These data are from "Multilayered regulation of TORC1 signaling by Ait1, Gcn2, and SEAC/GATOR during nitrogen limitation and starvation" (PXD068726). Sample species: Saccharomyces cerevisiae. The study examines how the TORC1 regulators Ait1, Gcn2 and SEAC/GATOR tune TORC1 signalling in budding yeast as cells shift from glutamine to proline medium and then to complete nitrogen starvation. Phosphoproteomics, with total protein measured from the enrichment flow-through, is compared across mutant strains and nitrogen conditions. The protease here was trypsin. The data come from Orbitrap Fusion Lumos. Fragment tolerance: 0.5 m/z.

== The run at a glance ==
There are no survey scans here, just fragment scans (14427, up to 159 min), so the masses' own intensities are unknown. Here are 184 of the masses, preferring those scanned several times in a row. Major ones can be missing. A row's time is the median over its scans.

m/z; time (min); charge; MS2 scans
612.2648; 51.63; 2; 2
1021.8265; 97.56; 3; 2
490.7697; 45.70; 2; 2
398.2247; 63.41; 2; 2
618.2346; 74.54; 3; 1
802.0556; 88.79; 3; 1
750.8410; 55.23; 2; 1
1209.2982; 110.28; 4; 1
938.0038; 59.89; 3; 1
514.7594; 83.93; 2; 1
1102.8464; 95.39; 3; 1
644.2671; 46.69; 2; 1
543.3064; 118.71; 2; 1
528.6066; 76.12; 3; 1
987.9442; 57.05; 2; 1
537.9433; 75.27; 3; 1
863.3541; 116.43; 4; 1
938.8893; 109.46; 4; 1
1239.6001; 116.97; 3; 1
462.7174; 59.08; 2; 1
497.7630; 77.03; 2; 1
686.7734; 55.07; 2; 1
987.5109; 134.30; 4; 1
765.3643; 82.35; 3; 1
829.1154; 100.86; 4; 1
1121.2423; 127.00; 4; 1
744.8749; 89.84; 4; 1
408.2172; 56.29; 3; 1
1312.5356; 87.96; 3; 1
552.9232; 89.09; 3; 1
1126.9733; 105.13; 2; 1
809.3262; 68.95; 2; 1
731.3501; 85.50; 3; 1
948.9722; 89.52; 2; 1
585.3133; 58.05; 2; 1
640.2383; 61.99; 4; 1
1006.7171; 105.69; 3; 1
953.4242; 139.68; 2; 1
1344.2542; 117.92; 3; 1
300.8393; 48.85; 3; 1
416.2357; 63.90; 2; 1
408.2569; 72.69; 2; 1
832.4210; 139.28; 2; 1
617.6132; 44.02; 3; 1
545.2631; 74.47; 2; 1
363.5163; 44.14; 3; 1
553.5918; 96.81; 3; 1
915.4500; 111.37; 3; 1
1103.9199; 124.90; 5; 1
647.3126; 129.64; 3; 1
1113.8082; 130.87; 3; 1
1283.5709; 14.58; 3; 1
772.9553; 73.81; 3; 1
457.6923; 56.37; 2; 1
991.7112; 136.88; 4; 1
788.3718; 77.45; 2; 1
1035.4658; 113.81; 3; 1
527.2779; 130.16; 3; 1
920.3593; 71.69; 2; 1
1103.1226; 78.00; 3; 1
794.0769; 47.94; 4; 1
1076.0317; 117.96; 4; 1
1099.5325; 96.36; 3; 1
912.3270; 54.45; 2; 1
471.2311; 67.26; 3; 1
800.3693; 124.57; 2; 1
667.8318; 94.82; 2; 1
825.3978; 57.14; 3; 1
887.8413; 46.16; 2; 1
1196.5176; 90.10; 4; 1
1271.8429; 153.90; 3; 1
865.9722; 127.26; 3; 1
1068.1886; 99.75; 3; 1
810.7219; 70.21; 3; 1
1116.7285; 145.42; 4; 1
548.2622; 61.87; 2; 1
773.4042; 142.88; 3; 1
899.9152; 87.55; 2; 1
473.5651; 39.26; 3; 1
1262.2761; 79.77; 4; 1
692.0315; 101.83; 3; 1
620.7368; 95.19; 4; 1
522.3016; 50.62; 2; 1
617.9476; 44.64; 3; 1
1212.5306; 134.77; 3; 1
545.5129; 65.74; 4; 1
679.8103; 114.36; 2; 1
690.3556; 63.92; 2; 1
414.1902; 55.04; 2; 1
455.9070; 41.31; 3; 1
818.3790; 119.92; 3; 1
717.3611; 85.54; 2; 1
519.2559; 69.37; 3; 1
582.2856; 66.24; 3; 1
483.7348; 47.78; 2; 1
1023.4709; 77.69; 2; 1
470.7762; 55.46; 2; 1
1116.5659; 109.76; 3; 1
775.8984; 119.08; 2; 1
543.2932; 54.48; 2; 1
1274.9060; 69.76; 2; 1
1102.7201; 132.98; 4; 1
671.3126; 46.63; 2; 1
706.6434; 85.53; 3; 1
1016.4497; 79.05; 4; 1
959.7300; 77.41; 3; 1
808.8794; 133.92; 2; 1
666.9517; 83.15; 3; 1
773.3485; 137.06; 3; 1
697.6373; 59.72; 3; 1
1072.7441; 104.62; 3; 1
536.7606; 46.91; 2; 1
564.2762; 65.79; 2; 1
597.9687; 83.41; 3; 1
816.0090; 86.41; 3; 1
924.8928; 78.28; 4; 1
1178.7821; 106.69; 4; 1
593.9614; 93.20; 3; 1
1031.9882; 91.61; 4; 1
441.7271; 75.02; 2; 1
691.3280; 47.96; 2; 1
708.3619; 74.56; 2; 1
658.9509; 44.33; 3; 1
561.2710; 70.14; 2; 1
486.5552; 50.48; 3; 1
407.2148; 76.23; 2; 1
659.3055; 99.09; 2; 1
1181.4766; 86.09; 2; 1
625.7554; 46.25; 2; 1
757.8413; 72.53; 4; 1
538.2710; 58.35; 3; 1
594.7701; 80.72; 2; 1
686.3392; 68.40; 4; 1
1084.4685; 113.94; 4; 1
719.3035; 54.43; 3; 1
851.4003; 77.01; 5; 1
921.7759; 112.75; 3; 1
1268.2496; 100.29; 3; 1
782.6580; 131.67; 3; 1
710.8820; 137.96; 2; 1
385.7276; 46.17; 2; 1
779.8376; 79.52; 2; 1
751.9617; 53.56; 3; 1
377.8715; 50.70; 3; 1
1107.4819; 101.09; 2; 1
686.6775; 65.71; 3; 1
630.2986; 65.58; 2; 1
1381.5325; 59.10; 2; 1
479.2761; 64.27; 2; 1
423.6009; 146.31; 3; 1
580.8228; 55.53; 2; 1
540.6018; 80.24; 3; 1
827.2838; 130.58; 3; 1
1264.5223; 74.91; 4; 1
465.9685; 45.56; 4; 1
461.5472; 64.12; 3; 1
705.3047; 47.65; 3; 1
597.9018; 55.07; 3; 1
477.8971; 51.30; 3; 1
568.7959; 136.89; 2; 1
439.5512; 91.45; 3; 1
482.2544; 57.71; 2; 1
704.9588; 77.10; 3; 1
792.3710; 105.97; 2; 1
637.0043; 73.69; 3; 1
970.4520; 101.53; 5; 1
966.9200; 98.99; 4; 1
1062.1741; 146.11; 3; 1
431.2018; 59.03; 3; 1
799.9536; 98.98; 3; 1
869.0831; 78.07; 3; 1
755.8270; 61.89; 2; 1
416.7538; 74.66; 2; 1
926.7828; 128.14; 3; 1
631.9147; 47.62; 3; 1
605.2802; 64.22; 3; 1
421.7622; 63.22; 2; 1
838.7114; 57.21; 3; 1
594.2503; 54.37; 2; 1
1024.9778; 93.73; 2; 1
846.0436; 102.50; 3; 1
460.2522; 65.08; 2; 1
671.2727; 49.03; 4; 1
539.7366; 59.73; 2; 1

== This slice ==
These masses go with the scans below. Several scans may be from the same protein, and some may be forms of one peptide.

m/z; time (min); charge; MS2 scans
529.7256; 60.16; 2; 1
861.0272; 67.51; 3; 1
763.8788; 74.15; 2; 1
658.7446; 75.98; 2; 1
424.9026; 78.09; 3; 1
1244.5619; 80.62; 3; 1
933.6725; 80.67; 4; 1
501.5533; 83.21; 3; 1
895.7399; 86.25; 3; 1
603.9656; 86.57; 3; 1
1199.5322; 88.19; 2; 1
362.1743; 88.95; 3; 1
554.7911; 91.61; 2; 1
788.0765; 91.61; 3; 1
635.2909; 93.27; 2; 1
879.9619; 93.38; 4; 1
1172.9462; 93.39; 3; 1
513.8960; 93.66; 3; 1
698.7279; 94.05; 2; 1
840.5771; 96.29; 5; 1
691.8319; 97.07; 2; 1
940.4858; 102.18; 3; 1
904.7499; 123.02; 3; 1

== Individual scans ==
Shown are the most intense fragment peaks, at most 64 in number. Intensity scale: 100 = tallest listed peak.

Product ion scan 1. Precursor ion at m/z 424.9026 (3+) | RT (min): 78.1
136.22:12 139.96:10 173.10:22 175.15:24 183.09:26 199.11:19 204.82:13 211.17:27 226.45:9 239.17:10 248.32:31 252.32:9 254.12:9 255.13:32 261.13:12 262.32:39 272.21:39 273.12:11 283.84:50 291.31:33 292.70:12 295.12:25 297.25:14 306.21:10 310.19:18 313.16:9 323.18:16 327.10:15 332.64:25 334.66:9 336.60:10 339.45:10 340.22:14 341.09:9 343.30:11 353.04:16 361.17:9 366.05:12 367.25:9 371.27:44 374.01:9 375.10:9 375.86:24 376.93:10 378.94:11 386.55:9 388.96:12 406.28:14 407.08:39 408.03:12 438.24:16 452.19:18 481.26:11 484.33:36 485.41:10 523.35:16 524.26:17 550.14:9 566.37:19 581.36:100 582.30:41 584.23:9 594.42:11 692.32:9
Best candidate: SLRS(ph)PAPIVPR
How sure: likely, 65%
Could also be: S(ph)LRSPAPIVPR [long shot, 35%]
Protein: Spindle pole component BBP1 (BBP1, Q12365)
Fragment ions, taking the likeliest candidate:
  175.15 y1
  255.13 y2-NH3
  262.32 b5-H3PO4²⁺
  272.21 y2
  291.31 y5²⁺
  340.22 b3-NH3
  371.27 y3
  484.33 y4
  485.41 y4 M+1
  523.35 b5-H3PO4
  524.26 b4
  581.36 y5
  582.30 y5 M+1
  692.32 b6

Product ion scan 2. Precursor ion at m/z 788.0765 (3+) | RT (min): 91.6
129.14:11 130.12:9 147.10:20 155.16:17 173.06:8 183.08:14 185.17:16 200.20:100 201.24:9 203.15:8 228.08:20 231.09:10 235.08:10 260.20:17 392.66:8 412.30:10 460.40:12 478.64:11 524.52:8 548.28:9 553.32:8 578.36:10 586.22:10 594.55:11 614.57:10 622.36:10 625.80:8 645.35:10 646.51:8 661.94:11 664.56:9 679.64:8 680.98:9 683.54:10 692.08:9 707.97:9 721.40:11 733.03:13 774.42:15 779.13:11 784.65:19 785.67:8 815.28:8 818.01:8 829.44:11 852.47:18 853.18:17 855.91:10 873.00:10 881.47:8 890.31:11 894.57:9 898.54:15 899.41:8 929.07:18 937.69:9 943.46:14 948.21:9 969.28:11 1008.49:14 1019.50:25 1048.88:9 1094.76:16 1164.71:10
Best candidate: NIS(ph)GISHSAPHSPVNPNISLIK
How sure: toss-up, 50%
Could also be: NISGIS(ph)HSAPHSPVNPNISLIK [long shot, 20%]; NISGISHSAPHS(ph)PVNPNISLIK [long shot, 20%]; NISGISHS(ph)APHSPVNPNISLIK [long shot, 5%]
Protein: DNA damage-responsive transcriptional repressor RPH1 (RPH1, P39956)
Fragment ions, taking the likeliest candidate:
  129.14 y1-H2O
  147.10 y1
  200.20 a2
  228.08 b2
  260.20 y2
  460.40 y4
  548.28 b5-NH3 or y10²⁺
  683.54 b13²⁺
  733.03 b14²⁺
  784.65 y7
  785.67 y7 M+1
  855.91 y16²⁺
  881.47 y8-NH3
  898.54 y8
  1094.76 y10

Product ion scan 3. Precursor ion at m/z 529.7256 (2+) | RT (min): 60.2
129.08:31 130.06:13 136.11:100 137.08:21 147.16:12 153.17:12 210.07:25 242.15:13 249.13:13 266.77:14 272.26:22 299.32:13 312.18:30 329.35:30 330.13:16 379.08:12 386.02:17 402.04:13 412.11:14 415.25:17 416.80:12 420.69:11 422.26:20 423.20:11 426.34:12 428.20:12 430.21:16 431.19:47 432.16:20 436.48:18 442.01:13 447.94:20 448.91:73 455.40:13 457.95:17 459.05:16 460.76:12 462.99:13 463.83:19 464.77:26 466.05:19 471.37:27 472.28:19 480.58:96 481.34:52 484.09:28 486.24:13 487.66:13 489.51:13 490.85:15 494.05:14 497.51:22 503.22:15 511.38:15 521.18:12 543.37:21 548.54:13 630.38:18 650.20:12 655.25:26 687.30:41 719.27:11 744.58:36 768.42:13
Best candidate: S(ph)M(ox)GGSITPGR
How sure: near certain, 99%
Could also be: n/a
Protein: Exocyst complex component EXO84 (EXO84, P38261)
Fragment ions:
  329.35 y3
  430.21 y4
  480.58 parent-H3PO4²⁺
  543.37 y5
  630.38 y6
  687.30 y7
  744.58 y8

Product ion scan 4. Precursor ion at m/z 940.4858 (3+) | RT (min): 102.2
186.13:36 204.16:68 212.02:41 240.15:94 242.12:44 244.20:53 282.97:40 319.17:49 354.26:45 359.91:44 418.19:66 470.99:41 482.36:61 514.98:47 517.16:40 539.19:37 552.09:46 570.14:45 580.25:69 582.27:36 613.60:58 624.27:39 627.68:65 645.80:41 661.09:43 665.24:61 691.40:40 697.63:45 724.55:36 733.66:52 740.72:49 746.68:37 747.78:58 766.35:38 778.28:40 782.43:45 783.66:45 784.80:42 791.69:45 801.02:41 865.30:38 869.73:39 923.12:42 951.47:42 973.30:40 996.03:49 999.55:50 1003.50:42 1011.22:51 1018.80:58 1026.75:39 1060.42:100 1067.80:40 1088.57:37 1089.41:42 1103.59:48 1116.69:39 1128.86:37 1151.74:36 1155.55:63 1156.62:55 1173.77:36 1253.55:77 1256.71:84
Best candidate: RNT(ph)QPVLNLHPAAAPTNDAGLAVVDGK
How sure: near certain, 99%
Could also be: n/a
Protein: Uncharacterized protein YLR177W (YLR177W, Q06251)
Fragment ions:
  186.13 y2-H2O
  204.16 y2
  319.17 y3
  418.19 y4
  580.25 b4
  733.66 b14-H3PO4²⁺
  782.43 b14²⁺
  996.03 b18²⁺
  1003.50 b8
  1011.22 b20-H3PO4²⁺
  1067.80 b21-H3PO4²⁺
  1116.69 b21²⁺ or b9
  1253.55 b10
  1256.71 y13

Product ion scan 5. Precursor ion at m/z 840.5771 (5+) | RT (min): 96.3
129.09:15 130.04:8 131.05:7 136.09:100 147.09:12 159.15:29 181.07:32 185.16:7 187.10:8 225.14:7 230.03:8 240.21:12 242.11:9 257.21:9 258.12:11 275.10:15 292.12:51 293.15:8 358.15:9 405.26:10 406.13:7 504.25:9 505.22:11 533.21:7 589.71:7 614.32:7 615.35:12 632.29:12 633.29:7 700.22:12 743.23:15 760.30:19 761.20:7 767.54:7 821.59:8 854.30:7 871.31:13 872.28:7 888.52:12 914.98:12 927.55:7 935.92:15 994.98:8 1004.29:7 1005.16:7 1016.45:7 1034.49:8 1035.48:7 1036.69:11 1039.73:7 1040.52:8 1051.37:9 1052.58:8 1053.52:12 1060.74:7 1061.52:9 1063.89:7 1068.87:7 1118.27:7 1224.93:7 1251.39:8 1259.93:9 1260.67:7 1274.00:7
Best candidate: YQLQPDDSHYDEEREASKLDPTS(ph)YEAYQQQTQQK
How sure: long shot, 25%
Could also be: YQLQPDDSHYDEEREASKLDPT(ph)SYEAYQQQTQQK [long shot, 20%]; YQLQPDDSHYDEEREAS(ph)KLDPTSYEAYQQQTQQK [long shot, 20%]; YQLQPDDSHYDEEREASKLDPTSY(ph)EAYQQQTQQK [long shot, 10%]
Protein: Casein kinase I homolog 2 (YCK2, P23292), if the peptide is right
Fragment ions, taking the likeliest candidate:
  129.09 y1-H2O
  136.09 imm Y
  147.09 y1
  257.21 y2-H2O
  258.12 y2-NH3
  275.10 y2
  292.12 b2
  405.26 b3
  504.25 y4
  505.22 a4
  533.21 b4
  614.32 y5-H2O
  615.35 y5-NH3 or b10-H2O²⁺
  632.29 y5
  760.30 y6
  761.20 y6 M+1
  888.52 y7
  1034.49 y8-NH3
  1051.37 y8

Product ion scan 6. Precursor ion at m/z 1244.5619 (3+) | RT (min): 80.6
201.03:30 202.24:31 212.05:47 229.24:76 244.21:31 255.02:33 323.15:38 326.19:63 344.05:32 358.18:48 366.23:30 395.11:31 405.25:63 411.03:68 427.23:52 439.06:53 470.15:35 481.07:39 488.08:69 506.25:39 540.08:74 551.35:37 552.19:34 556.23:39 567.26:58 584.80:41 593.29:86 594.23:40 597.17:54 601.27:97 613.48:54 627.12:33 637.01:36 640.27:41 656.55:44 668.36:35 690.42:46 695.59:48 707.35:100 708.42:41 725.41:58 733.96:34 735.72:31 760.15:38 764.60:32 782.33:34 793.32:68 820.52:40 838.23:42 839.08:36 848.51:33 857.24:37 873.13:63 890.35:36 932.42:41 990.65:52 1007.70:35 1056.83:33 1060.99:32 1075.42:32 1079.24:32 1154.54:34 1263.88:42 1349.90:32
Best candidate: NNENESNAITPNNIQQDNSVSNDNGNNINSTSNGK
How sure: very likely, 90%
Could also be: n/a
Protein: GTP-binding protein RHO3 (RHO3, Q00245)
Fragment ions:
  358.18 b3
  405.25 y4
  506.25 y5
  593.29 y6
  594.23 y6 M+1
  601.27 b5
  707.35 y7
  708.42 y7 M+1
  820.52 y8

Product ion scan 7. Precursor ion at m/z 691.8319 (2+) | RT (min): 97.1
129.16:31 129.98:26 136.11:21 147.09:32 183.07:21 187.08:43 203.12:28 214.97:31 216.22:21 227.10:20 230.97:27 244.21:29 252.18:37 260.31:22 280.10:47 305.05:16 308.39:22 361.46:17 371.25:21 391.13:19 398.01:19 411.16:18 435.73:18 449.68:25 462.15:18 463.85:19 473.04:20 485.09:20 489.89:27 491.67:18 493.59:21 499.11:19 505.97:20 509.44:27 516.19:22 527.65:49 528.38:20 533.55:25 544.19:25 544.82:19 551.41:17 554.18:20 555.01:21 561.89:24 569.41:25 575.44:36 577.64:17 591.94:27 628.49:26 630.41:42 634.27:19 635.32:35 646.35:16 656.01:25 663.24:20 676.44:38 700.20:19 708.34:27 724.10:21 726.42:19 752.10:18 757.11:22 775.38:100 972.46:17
Best candidate: TES(ph)PLVTADEIK
How sure: near certain, 98%
Could also be: n/a
Protein: Probable transcription factor HMS1 (HMS1, Q12398)
Fragment ions:
  129.16 y1-H2O
  147.09 y1
  203.12 a2
  230.97 b2
  260.31 y2
  371.25 y3-H2O
  398.01 b3
  575.44 y5
  676.44 y6
  775.38 y7

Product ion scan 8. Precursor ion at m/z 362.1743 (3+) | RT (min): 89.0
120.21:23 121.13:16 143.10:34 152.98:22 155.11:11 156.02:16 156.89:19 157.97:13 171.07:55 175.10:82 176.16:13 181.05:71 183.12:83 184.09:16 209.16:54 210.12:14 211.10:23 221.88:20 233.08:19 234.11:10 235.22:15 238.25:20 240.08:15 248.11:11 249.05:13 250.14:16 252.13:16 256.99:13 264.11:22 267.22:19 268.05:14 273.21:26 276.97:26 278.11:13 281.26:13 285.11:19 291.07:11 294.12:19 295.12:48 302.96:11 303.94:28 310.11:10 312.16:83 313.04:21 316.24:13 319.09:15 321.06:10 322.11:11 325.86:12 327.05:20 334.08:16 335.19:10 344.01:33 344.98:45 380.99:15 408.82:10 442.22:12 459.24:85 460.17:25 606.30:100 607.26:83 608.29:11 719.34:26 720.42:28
Best candidate: ST(ph)PIFFHR
How sure: likely, 80%
Could also be: S(ph)TPIFFHR [long shot, 20%]
Protein: Inactive diphosphatase DCS2 (DCS2, Q12123)
Fragment ions, taking the likeliest candidate:
  120.21 imm F
  171.07 b2-H3PO4
  175.10 y1
  240.08 b4²⁺
  294.12 y2-H2O
  303.94 y4²⁺
  312.16 y2
  408.82 y6²⁺
  442.22 y3-NH3
  459.24 y3
  460.17 y3 M+1
  606.30 y4
  719.34 y5

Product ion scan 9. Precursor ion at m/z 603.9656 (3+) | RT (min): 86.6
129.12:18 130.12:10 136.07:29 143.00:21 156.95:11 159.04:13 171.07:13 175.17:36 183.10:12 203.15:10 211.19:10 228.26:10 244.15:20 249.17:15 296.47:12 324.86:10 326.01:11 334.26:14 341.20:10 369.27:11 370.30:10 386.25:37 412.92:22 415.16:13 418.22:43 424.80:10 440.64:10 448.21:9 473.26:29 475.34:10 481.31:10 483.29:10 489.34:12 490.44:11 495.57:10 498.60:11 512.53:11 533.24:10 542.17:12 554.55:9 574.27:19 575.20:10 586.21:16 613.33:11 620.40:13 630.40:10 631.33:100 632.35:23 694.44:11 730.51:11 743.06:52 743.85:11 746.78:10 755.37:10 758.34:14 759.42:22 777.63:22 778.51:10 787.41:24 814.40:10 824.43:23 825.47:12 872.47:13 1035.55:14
Best candidate: ASS(ph)PSRPLFGVGTSPNR
How sure: near certain, 98%
Could also be: n/a
Protein: Serine/threonine-protein kinase KIC1 (KIC1, P38692)
Fragment ions:
  159.04 b2
  175.17 y1
  326.01 b3
  386.25 y3
  473.26 y4
  512.53 b9²⁺
  574.27 y5
  613.33 y6-H2O
  620.40 b13-H3PO4²⁺
  631.33 y6
  632.35 y6 M+1
  694.44 y13²⁺
  730.51 y7
  743.06 y14²⁺
  777.63 y15-H3PO4²⁺
  787.41 y8

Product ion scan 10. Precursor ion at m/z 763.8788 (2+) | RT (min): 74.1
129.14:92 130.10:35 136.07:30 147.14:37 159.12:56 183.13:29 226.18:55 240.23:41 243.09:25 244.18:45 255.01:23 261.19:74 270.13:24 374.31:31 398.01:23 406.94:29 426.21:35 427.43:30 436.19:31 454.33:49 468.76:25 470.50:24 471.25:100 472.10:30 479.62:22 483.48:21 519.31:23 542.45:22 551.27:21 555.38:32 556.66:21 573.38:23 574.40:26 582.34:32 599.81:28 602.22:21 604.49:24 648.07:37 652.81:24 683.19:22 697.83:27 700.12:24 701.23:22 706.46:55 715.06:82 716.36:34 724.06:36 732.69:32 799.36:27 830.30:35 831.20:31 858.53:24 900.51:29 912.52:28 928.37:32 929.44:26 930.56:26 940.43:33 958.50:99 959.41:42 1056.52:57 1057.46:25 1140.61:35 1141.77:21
Best candidate: RISS(ph)FQEQPLNK
How sure: toss-up, 60%
Could also be: RIS(ph)SFQEQPLNK [toss-up, 40%]
Protein: DNA damage-responsive transcriptional repressor RPH1 (RPH1, P39956)
Fragment ions, taking the likeliest candidate:
  129.14 a1
  147.14 y1
  243.09 y2-H2O
  261.19 y2
  270.13 b2
  374.31 y3
  426.21 b4-H3PO4
  471.25 y4
  472.10 y4 M+1
  573.38 b5-H3PO4
  715.06 parent-H3PO4²⁺
  799.36 b6
  830.30 b7-H3PO4
  928.37 b7
  958.50 b8-H3PO4
  959.41 b8-H3PO4 M+1
  1056.52 b8
  1057.46 b8 M+1

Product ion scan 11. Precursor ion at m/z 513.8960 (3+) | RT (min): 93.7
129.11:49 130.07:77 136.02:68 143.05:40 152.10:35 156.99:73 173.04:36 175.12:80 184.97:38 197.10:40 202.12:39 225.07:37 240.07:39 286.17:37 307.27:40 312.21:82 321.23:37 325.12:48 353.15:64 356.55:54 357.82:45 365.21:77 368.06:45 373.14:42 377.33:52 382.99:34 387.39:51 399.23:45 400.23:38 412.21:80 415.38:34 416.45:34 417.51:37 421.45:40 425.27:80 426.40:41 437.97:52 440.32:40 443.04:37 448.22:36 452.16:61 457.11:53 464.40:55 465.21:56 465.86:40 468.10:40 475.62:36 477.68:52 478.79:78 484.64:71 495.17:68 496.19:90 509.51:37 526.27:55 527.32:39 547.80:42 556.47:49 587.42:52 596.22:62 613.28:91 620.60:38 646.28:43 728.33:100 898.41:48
Best candidate: SNSWS(ph)GLDSTLHR
How sure: likely, 70%
Could also be: SNS(ph)WSGLDSTLHR [long shot, 25%]
Protein: Spindle pole component BBP1 (BBP1, Q12365)
Fragment ions, taking the likeliest candidate:
  175.12 y1
  202.12 b2
  312.21 y2
  421.45 y7²⁺
  425.27 y3
  464.40 b8²⁺
  526.27 y4
  613.28 y5
  728.33 y6
  898.41 y8

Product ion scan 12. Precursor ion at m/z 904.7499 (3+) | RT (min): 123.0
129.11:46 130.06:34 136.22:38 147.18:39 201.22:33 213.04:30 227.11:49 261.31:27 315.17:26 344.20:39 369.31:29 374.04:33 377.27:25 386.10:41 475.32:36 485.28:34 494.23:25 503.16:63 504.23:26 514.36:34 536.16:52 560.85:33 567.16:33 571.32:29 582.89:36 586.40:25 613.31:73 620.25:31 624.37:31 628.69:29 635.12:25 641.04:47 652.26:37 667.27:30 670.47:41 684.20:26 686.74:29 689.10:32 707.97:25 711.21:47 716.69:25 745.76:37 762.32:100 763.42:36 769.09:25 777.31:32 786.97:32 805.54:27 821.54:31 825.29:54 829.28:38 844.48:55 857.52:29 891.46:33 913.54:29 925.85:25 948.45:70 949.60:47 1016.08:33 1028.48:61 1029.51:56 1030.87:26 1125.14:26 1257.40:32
Best candidate: KPC(cam)QVANDDIDDLS(ph)LGEPEFEIK
How sure: near certain, 99%
Could also be: n/a
Protein: Protein GLC8 (GLC8, P41818)
Fragment ions:
  129.11 y1-H2O
  147.18 y1
  386.10 b3
  514.36 b4
  536.16 y4
  571.32 b10²⁺
  613.31 b5
  628.69 b11²⁺
  667.27 b6-NH3
  684.20 b6
  686.74 b12²⁺
  762.32 y6
  763.42 y6 M+1
  891.46 y7
  913.54 b8
  948.45 y8
  949.60 y8 M+1
  1028.48 b9

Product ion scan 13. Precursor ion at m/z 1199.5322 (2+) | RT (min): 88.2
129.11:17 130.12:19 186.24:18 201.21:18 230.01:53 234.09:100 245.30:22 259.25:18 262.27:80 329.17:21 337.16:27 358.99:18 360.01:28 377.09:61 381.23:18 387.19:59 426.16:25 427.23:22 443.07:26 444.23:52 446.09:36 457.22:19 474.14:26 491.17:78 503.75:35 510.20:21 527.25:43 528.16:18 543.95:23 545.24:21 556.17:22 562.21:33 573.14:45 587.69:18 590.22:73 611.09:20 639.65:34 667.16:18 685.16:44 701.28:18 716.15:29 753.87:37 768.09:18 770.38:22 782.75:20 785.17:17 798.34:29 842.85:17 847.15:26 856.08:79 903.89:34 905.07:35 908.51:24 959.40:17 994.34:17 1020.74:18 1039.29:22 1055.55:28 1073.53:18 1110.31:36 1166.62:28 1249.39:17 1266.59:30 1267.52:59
Best candidate: NFDNVPAEEEEIKEET(ph)PAEK
How sure: very likely, 90%
Could also be: n/a
Protein: Leucine--tRNA ligase, cytoplasmic (CDC60, P26637)
Fragment ions:
  129.11 y1-H2O
  234.09 a2
  262.27 b2
  329.17 y3-H2O
  360.01 b3-NH3
  377.09 b3
  426.16 y4-H2O
  444.23 y4
  474.14 b4-NH3
  491.17 b4
  527.25 y5-H3PO4
  528.16 y5-H3PO4 M+1
  562.21 a5
  573.14 b5-NH3
  590.22 b5
  905.07 y15²⁺
  994.34 y8-NH3

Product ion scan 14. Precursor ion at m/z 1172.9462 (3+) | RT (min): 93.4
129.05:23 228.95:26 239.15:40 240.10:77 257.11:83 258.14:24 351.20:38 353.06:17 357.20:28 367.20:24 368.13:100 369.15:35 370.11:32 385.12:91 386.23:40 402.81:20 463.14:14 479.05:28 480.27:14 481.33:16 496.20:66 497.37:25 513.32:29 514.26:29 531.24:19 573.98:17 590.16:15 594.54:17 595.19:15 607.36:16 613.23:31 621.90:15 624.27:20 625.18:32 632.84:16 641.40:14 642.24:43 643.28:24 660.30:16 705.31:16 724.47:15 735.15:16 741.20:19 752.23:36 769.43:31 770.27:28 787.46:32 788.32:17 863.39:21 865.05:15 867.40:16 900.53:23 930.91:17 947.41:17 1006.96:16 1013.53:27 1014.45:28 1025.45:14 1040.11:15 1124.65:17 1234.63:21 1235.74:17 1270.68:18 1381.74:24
Best candidate: VEQQQQQQQQQQQQQLLQQQLLQQQQQK
How sure: very likely, 90%
Could also be: n/a
Protein: Transcriptional repressor OPI1 (OPI1, P21957)
Fragment ions:
  129.05 y1-H2O
  228.95 b2
  257.11 y2-H2O
  357.20 b3
  385.12 y3-H2O
  513.32 y4-H2O
  531.24 y4
  595.19 b5-H2O
  613.23 b5
  642.24 y5-NH3
  643.28 y5-NH3 M+1
  741.20 b6
  769.43 y6-H2O
  787.46 y6
  788.32 y6 M+1
  900.53 y7
  947.41 b15²⁺
  1013.53 y8
  1124.65 b18²⁺ or y9-NH3
  1381.74 b11

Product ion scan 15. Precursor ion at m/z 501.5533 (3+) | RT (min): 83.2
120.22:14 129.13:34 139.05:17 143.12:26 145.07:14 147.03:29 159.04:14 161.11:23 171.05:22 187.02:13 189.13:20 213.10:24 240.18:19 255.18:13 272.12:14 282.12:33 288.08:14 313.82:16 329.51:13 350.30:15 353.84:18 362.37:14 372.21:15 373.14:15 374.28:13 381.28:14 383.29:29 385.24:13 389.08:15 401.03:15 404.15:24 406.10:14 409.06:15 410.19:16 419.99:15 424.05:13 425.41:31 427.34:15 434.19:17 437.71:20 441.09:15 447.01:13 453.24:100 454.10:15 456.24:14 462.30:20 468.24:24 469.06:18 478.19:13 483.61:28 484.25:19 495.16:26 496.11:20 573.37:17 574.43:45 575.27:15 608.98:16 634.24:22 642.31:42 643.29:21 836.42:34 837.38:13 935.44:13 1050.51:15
Best candidate: STS(ph)PDVGHFSNFK
How sure: very likely, 90%
Could also be: S(ph)TSPDVGHFSNFK [long shot, 5%]
Protein: DNA damage-responsive transcriptional repressor RPH1 (RPH1, P39956)
Fragment ions, taking the likeliest candidate:
  120.22 imm F
  129.13 y1-H2O
  147.03 y1
  161.11 a2
  171.05 b2-H2O
  189.13 b2
  313.82 b7-H3PO4²⁺
  353.84 b7-H2O²⁺
  453.24 b4
  454.10 b4 M+1
  468.24 y8²⁺
  478.19 y4-NH3
  495.16 y4
  574.43 y10²⁺
  608.98 y11-H3PO4²⁺
  642.31 y5
  643.29 y5 M+1
  836.42 y7
  837.38 y7 M+1
  935.44 y8
  1050.51 y9

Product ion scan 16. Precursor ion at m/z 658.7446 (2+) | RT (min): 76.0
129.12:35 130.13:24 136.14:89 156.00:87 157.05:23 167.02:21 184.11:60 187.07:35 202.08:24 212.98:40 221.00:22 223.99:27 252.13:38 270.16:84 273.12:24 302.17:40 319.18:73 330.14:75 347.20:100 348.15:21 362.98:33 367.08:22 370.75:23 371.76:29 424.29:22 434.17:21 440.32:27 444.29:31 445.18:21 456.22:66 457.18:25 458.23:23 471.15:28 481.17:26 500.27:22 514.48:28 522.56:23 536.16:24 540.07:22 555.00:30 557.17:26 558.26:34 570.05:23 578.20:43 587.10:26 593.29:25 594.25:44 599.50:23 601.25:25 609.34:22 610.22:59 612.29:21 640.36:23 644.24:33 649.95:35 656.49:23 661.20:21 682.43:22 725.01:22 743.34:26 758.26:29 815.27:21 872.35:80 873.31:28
Best candidate: S(ph)NYGGNSTWGGH
How sure: likely, 80%
Could also be: SNY(ph)GGNSTWGGH [long shot, 15%]
Protein: Transcription elongation factor SPT5 (SPT5, P27692)
Fragment ions, taking the likeliest candidate:
  136.14 imm Y
  156.00 y1
  184.11 b2-H3PO4
  212.98 y2
  252.13 y3-H2O
  270.16 y3
  347.20 b3-H3PO4
  456.22 y4
  457.18 y4 M+1
  557.17 y5
  610.22 parent-H3PO4²⁺
  644.24 y6
  649.95 parent-H2O²⁺
  758.26 y7
  815.27 y8
  872.35 y9
  873.31 y9 M+1

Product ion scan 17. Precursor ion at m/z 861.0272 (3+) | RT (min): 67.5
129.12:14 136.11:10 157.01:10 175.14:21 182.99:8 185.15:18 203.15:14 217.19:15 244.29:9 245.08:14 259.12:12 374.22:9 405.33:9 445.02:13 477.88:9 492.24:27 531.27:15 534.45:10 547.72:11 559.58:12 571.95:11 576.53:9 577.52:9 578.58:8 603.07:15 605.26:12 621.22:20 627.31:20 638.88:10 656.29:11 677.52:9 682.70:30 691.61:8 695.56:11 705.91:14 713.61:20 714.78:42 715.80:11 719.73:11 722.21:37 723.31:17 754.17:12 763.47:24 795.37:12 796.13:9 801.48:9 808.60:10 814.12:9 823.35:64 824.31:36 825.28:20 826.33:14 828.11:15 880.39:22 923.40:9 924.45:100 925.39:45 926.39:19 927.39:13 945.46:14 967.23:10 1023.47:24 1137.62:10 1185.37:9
Best candidate: DENTS(ph)DKDTVDSGNVTTTESTER
How sure: toss-up, 45%
Could also be: DENT(ph)SDKDTVDSGNVTTTESTER [toss-up, 40%]; DENTSDKDT(ph)VDSGNVTTTESTER [long shot, 5%]
Protein: Transcription elongation factor SPT5 (SPT5, P27692)
Fragment ions, taking the likeliest candidate:
  175.14 y1
  203.15 y3²⁺
  245.08 b2
  405.33 y3
  492.24 y4
  621.22 y5
  627.31 b5
  722.21 y6
  723.31 y6 M+1
  823.35 y7
  824.31 y7 M+1
  924.45 y8
  925.39 y8 M+1
  1023.47 y9
  1137.62 y10
  1185.37 b10

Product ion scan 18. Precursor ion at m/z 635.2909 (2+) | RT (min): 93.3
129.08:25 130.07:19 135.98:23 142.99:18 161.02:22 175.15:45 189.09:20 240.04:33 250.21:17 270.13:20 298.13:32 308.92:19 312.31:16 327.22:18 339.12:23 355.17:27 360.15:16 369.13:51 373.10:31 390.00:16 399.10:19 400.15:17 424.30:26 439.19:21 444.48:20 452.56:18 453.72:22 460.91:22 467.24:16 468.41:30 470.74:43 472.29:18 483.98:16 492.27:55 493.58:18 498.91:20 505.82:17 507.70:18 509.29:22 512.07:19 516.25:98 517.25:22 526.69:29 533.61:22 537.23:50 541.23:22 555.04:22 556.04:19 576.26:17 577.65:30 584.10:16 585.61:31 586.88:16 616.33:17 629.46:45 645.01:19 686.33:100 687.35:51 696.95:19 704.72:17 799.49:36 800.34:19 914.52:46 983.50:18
Best candidate: TSS(ph)DLGIFGHR
How sure: near certain, 99%
Could also be: n/a
Protein: Protein OCA4 (OCA4, P25366)
Fragment ions:
  161.02 a2
  175.15 y1
  189.09 b2
  312.31 y2
  369.13 y3
  373.10 b4-H3PO4
  492.27 y9-H3PO4²⁺
  516.25 y4
  517.25 y4 M+1
  541.23 y9²⁺
  584.10 b5
  629.46 y5
  686.33 y6
  687.35 y6 M+1
  799.49 y7
  800.34 y7 M+1
  914.52 y8
  983.50 y9-H3PO4

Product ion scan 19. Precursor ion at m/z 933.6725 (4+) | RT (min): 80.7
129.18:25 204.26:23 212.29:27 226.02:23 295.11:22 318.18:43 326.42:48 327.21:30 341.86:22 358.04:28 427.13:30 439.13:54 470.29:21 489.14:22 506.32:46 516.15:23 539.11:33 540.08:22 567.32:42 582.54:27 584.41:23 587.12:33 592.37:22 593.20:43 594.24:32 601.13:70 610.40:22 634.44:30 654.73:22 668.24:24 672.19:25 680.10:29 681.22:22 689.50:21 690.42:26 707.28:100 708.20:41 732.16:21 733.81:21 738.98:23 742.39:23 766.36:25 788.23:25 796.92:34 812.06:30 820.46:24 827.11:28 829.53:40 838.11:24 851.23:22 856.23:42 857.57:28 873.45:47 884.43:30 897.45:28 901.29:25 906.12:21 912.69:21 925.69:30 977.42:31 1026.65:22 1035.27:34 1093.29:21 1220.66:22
The same neutral mass as scan 6, at another charge and at about the same time. The peaks in common include scan 6's b3, b5, y5, y6, y7 and y8.
Best candidate: NNENESNAITPNNIQQDNSVSNDNGNNINSTSNGK
How sure: very likely, 90%
Could also be: n/a
Protein: GTP-binding protein RHO3 (RHO3, Q00245)
Fragment ions:
  204.26 y2
  318.18 y3
  358.04 b3
  489.14 y5-NH3
  506.32 y5
  593.20 y6
  601.13 b5
  610.40 y12²⁺
  707.28 y7
  708.20 y7 M+1
  820.46 y8
  873.45 b8

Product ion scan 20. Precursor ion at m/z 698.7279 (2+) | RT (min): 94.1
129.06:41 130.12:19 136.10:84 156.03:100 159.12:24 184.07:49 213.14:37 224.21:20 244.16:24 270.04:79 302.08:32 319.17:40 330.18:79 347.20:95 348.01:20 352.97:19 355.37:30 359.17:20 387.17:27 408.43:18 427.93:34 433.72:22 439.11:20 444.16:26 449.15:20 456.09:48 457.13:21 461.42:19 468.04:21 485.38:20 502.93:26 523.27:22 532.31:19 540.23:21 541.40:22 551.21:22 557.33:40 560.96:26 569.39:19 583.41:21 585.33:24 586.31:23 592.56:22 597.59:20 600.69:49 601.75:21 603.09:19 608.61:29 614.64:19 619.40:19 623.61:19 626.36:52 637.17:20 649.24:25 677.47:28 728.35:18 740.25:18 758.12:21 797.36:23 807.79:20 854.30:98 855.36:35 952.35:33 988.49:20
Best candidate: S(ph)NYGGNS(ph)TWGGH
How sure: likely, 70%
Could also be: S(ph)NYGGNST(ph)WGGH [long shot, 25%]
Protein: Transcription elongation factor SPT5 (SPT5, P27692)
Fragment ions, taking the likeliest candidate:
  136.10 imm Y
  156.03 y1
  159.12 imm W
  184.07 b2-H3PO4
  213.14 y2
  270.04 y3
  347.20 b3-H3PO4
  427.93 y9-H3PO4²⁺ or b3-NH3
  456.09 y4
  557.33 y5
  626.36 y6-H3PO4
  740.25 y7-H3PO4
  797.36 y8-H3PO4
  854.30 y9-H3PO4
  855.36 y9-H3PO4 M+1
  952.35 y9

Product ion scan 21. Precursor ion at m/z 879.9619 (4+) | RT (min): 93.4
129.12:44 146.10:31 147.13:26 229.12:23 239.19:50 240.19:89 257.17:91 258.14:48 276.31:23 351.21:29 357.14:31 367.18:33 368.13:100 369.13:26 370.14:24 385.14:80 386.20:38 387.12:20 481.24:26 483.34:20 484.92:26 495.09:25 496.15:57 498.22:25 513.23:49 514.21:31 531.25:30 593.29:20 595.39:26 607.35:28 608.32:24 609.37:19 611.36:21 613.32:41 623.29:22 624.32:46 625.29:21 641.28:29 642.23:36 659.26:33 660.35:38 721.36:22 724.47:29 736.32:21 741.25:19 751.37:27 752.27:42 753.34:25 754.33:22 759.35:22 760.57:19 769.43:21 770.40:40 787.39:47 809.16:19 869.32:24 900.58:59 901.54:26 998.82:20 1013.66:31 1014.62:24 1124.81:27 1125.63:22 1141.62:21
Same neutral mass as scan 14, in a different charge state and at about the same time. Shared peaks include that scan's b2, b3, b5, b6, y4, y6, y7 and y8.
Best candidate: VEQQQQQQQQQQQQQLLQQQLLQQQQQK
How sure: near certain, 99%
Could also be: n/a
Protein: Transcriptional repressor OPI1 (OPI1, P21957)
Fragment ions:
  129.12 y1-H2O
  147.13 y1
  229.12 b2
  257.17 y2-H2O
  357.14 b3
  385.14 y3-H2O
  513.23 y4-H2O
  531.25 y4
  613.32 b5
  641.28 y5-H2O
  659.26 y5
  741.25 b6
  769.43 y6-H2O
  770.40 y6-NH3
  787.39 y6
  869.32 b7
  900.58 y7
  901.54 y7 M+1
  1013.66 y8
  1014.62 y8 M+1
  1124.81 b18²⁺
  1141.62 y9

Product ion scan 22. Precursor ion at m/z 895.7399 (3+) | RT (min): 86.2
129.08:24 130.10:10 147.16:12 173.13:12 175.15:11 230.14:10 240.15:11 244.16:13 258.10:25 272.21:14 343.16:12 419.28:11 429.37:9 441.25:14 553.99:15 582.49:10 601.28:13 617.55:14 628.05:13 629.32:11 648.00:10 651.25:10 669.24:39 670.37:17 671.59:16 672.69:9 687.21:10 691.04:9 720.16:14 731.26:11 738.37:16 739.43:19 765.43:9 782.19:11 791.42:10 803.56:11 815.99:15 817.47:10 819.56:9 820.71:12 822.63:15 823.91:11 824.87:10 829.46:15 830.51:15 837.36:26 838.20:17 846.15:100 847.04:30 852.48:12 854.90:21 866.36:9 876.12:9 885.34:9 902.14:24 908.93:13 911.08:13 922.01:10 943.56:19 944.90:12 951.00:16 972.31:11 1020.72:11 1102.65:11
Best candidate: SSTVTAGT(ph)PSSSSSIQYKS(ph)PSNVPR
How sure: long shot, 25%
Could also be: S(ph)STVTAGTPSSSSSIQYKS(ph)PSNVPR [long shot, 15%]; SS(ph)TVTAGTPSSSSSIQYKS(ph)PSNVPR [long shot, 10%]; SSTVT(ph)AGTPSSSSSIQYKS(ph)PSNVPR [long shot, 10%]
Protein: Serine/threonine-protein kinase KIC1 (KIC1, P38692), if the peptide is right
Fragment ions, taking the likeliest candidate:
  147.16 a2
  175.15 y1 or b2
  258.10 b3-H2O
  272.21 y2
  669.24 y6
  670.37 y6 M+1
  738.37 y7-H3PO4
  902.14 y17-H3PO4²⁺ or y16²⁺
  951.00 y17²⁺

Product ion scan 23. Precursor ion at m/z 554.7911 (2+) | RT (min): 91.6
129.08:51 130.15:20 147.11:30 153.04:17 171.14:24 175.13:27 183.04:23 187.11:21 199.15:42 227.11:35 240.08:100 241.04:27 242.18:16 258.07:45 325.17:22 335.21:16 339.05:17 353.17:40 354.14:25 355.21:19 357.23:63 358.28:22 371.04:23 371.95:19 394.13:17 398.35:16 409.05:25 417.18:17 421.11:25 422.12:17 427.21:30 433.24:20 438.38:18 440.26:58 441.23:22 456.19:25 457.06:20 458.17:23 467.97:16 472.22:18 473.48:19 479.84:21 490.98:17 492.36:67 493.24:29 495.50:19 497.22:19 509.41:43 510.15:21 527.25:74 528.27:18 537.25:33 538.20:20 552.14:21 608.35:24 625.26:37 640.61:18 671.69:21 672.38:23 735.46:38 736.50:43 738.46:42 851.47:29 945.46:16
Best candidate: EQLIST(ph)PIK
How sure: very likely, 95%
Could also be: n/a
Protein: Serine/threonine-protein kinase KIC1 (KIC1, P38692)
Fragment ions:
  129.08 y1-H2O
  147.11 y1
  240.08 b2-H2O
  258.07 b2
  353.17 b3-H2O
  357.23 y3
  358.28 y3 M+1
  371.04 b3
  440.26 y4-H3PO4
  441.23 y4-H3PO4 M+1
  527.25 y5-H3PO4
  528.27 y5-H3PO4 M+1
  625.26 y5
  738.46 y6
  851.47 y7
  945.46 b8-NH3

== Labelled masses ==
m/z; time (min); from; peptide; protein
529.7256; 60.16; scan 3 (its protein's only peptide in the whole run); S(ph)M(ox)GGSITPGR; EXO84 (rests on one peptide)
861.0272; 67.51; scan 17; DENTS(ph)DKDTVDSGNVTTTESTER (site uncertain); SPT5
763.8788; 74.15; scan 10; RISS(ph)FQEQPLNK (site uncertain); RPH1
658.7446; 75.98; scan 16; S(ph)NYGGNSTWGGH (site uncertain); SPT5
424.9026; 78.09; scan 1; SLRS(ph)PAPIVPR (site uncertain); BBP1
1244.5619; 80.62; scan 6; NNENESNAITPNNIQQDNSVSNDNGNNINSTSNGK; RHO3
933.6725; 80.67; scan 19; NNENESNAITPNNIQQDNSVSNDNGNNINSTSNGK; RHO3
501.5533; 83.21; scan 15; STS(ph)PDVGHFSNFK (site uncertain); RPH1
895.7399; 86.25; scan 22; SSTVTAGT(ph)PSSSSSIQYKS(ph)PSNVPR (only a guess); KIC1, if the peptide is right
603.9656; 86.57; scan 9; ASS(ph)PSRPLFGVGTSPNR; KIC1
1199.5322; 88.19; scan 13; NFDNVPAEEEEIKEET(ph)PAEK; CDC60
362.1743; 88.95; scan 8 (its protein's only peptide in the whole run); ST(ph)PIFFHR (site uncertain); DCS2 (rests on one peptide)
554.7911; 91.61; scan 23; EQLIST(ph)PIK; KIC1
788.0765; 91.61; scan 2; NIS(ph)GISHSAPHSPVNPNISLIK (site uncertain); RPH1
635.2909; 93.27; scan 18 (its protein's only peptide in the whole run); TSS(ph)DLGIFGHR; OCA4 (rests on one peptide)
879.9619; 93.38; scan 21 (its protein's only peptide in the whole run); VEQQQQQQQQQQQQQLLQQQLLQQQQQK; OPI1 (rests on one peptide)
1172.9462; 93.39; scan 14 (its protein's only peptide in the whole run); VEQQQQQQQQQQQQQLLQQQLLQQQQQK; OPI1 (rests on one peptide)
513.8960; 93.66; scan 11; SNSWS(ph)GLDSTLHR (site uncertain); BBP1
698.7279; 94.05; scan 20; S(ph)NYGGNS(ph)TWGGH (site uncertain); SPT5
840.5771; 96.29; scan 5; YQLQPDDSHYDEEREASKLDPTS(ph)YEAYQQQTQQK (only a guess); YCK2, if the peptide is right
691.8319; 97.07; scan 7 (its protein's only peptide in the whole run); TES(ph)PLVTADEIK; HMS1 (rests on one peptide)
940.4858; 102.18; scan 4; RNT(ph)QPVLNLHPAAAPTNDAGLAVVDGK; YLR177W
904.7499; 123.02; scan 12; KPC(cam)QVANDDIDDLS(ph)LGEPEFEIK; GLC8

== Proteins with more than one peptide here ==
- Scans 1 and 11: 2 peptides of Spindle pole component BBP1 (BBP1, Q12365). These scans cover residues 71-83 and 112-122 of its 385 residues.
- Scans 2, 10 and 15: 3 peptides of DNA damage-responsive transcriptional repressor RPH1 (RPH1, P39956). These scans cover residues 410-422, 456-467 and 550-571 of its 796 residues.
- Scans 9 and 23: 2 peptides of Serine/threonine-protein kinase KIC1 (KIC1, P38692). These scans cover residues 722-738 and 1068-1076 of its 1080 residues. Scan 22 may belong here too.
- Scans 16, 17 and 20: 2 peptides of Transcription elongation factor SPT5 (SPT5, P27692). These scans cover residues 32-54 and 1052-1063 of its 1063 residues.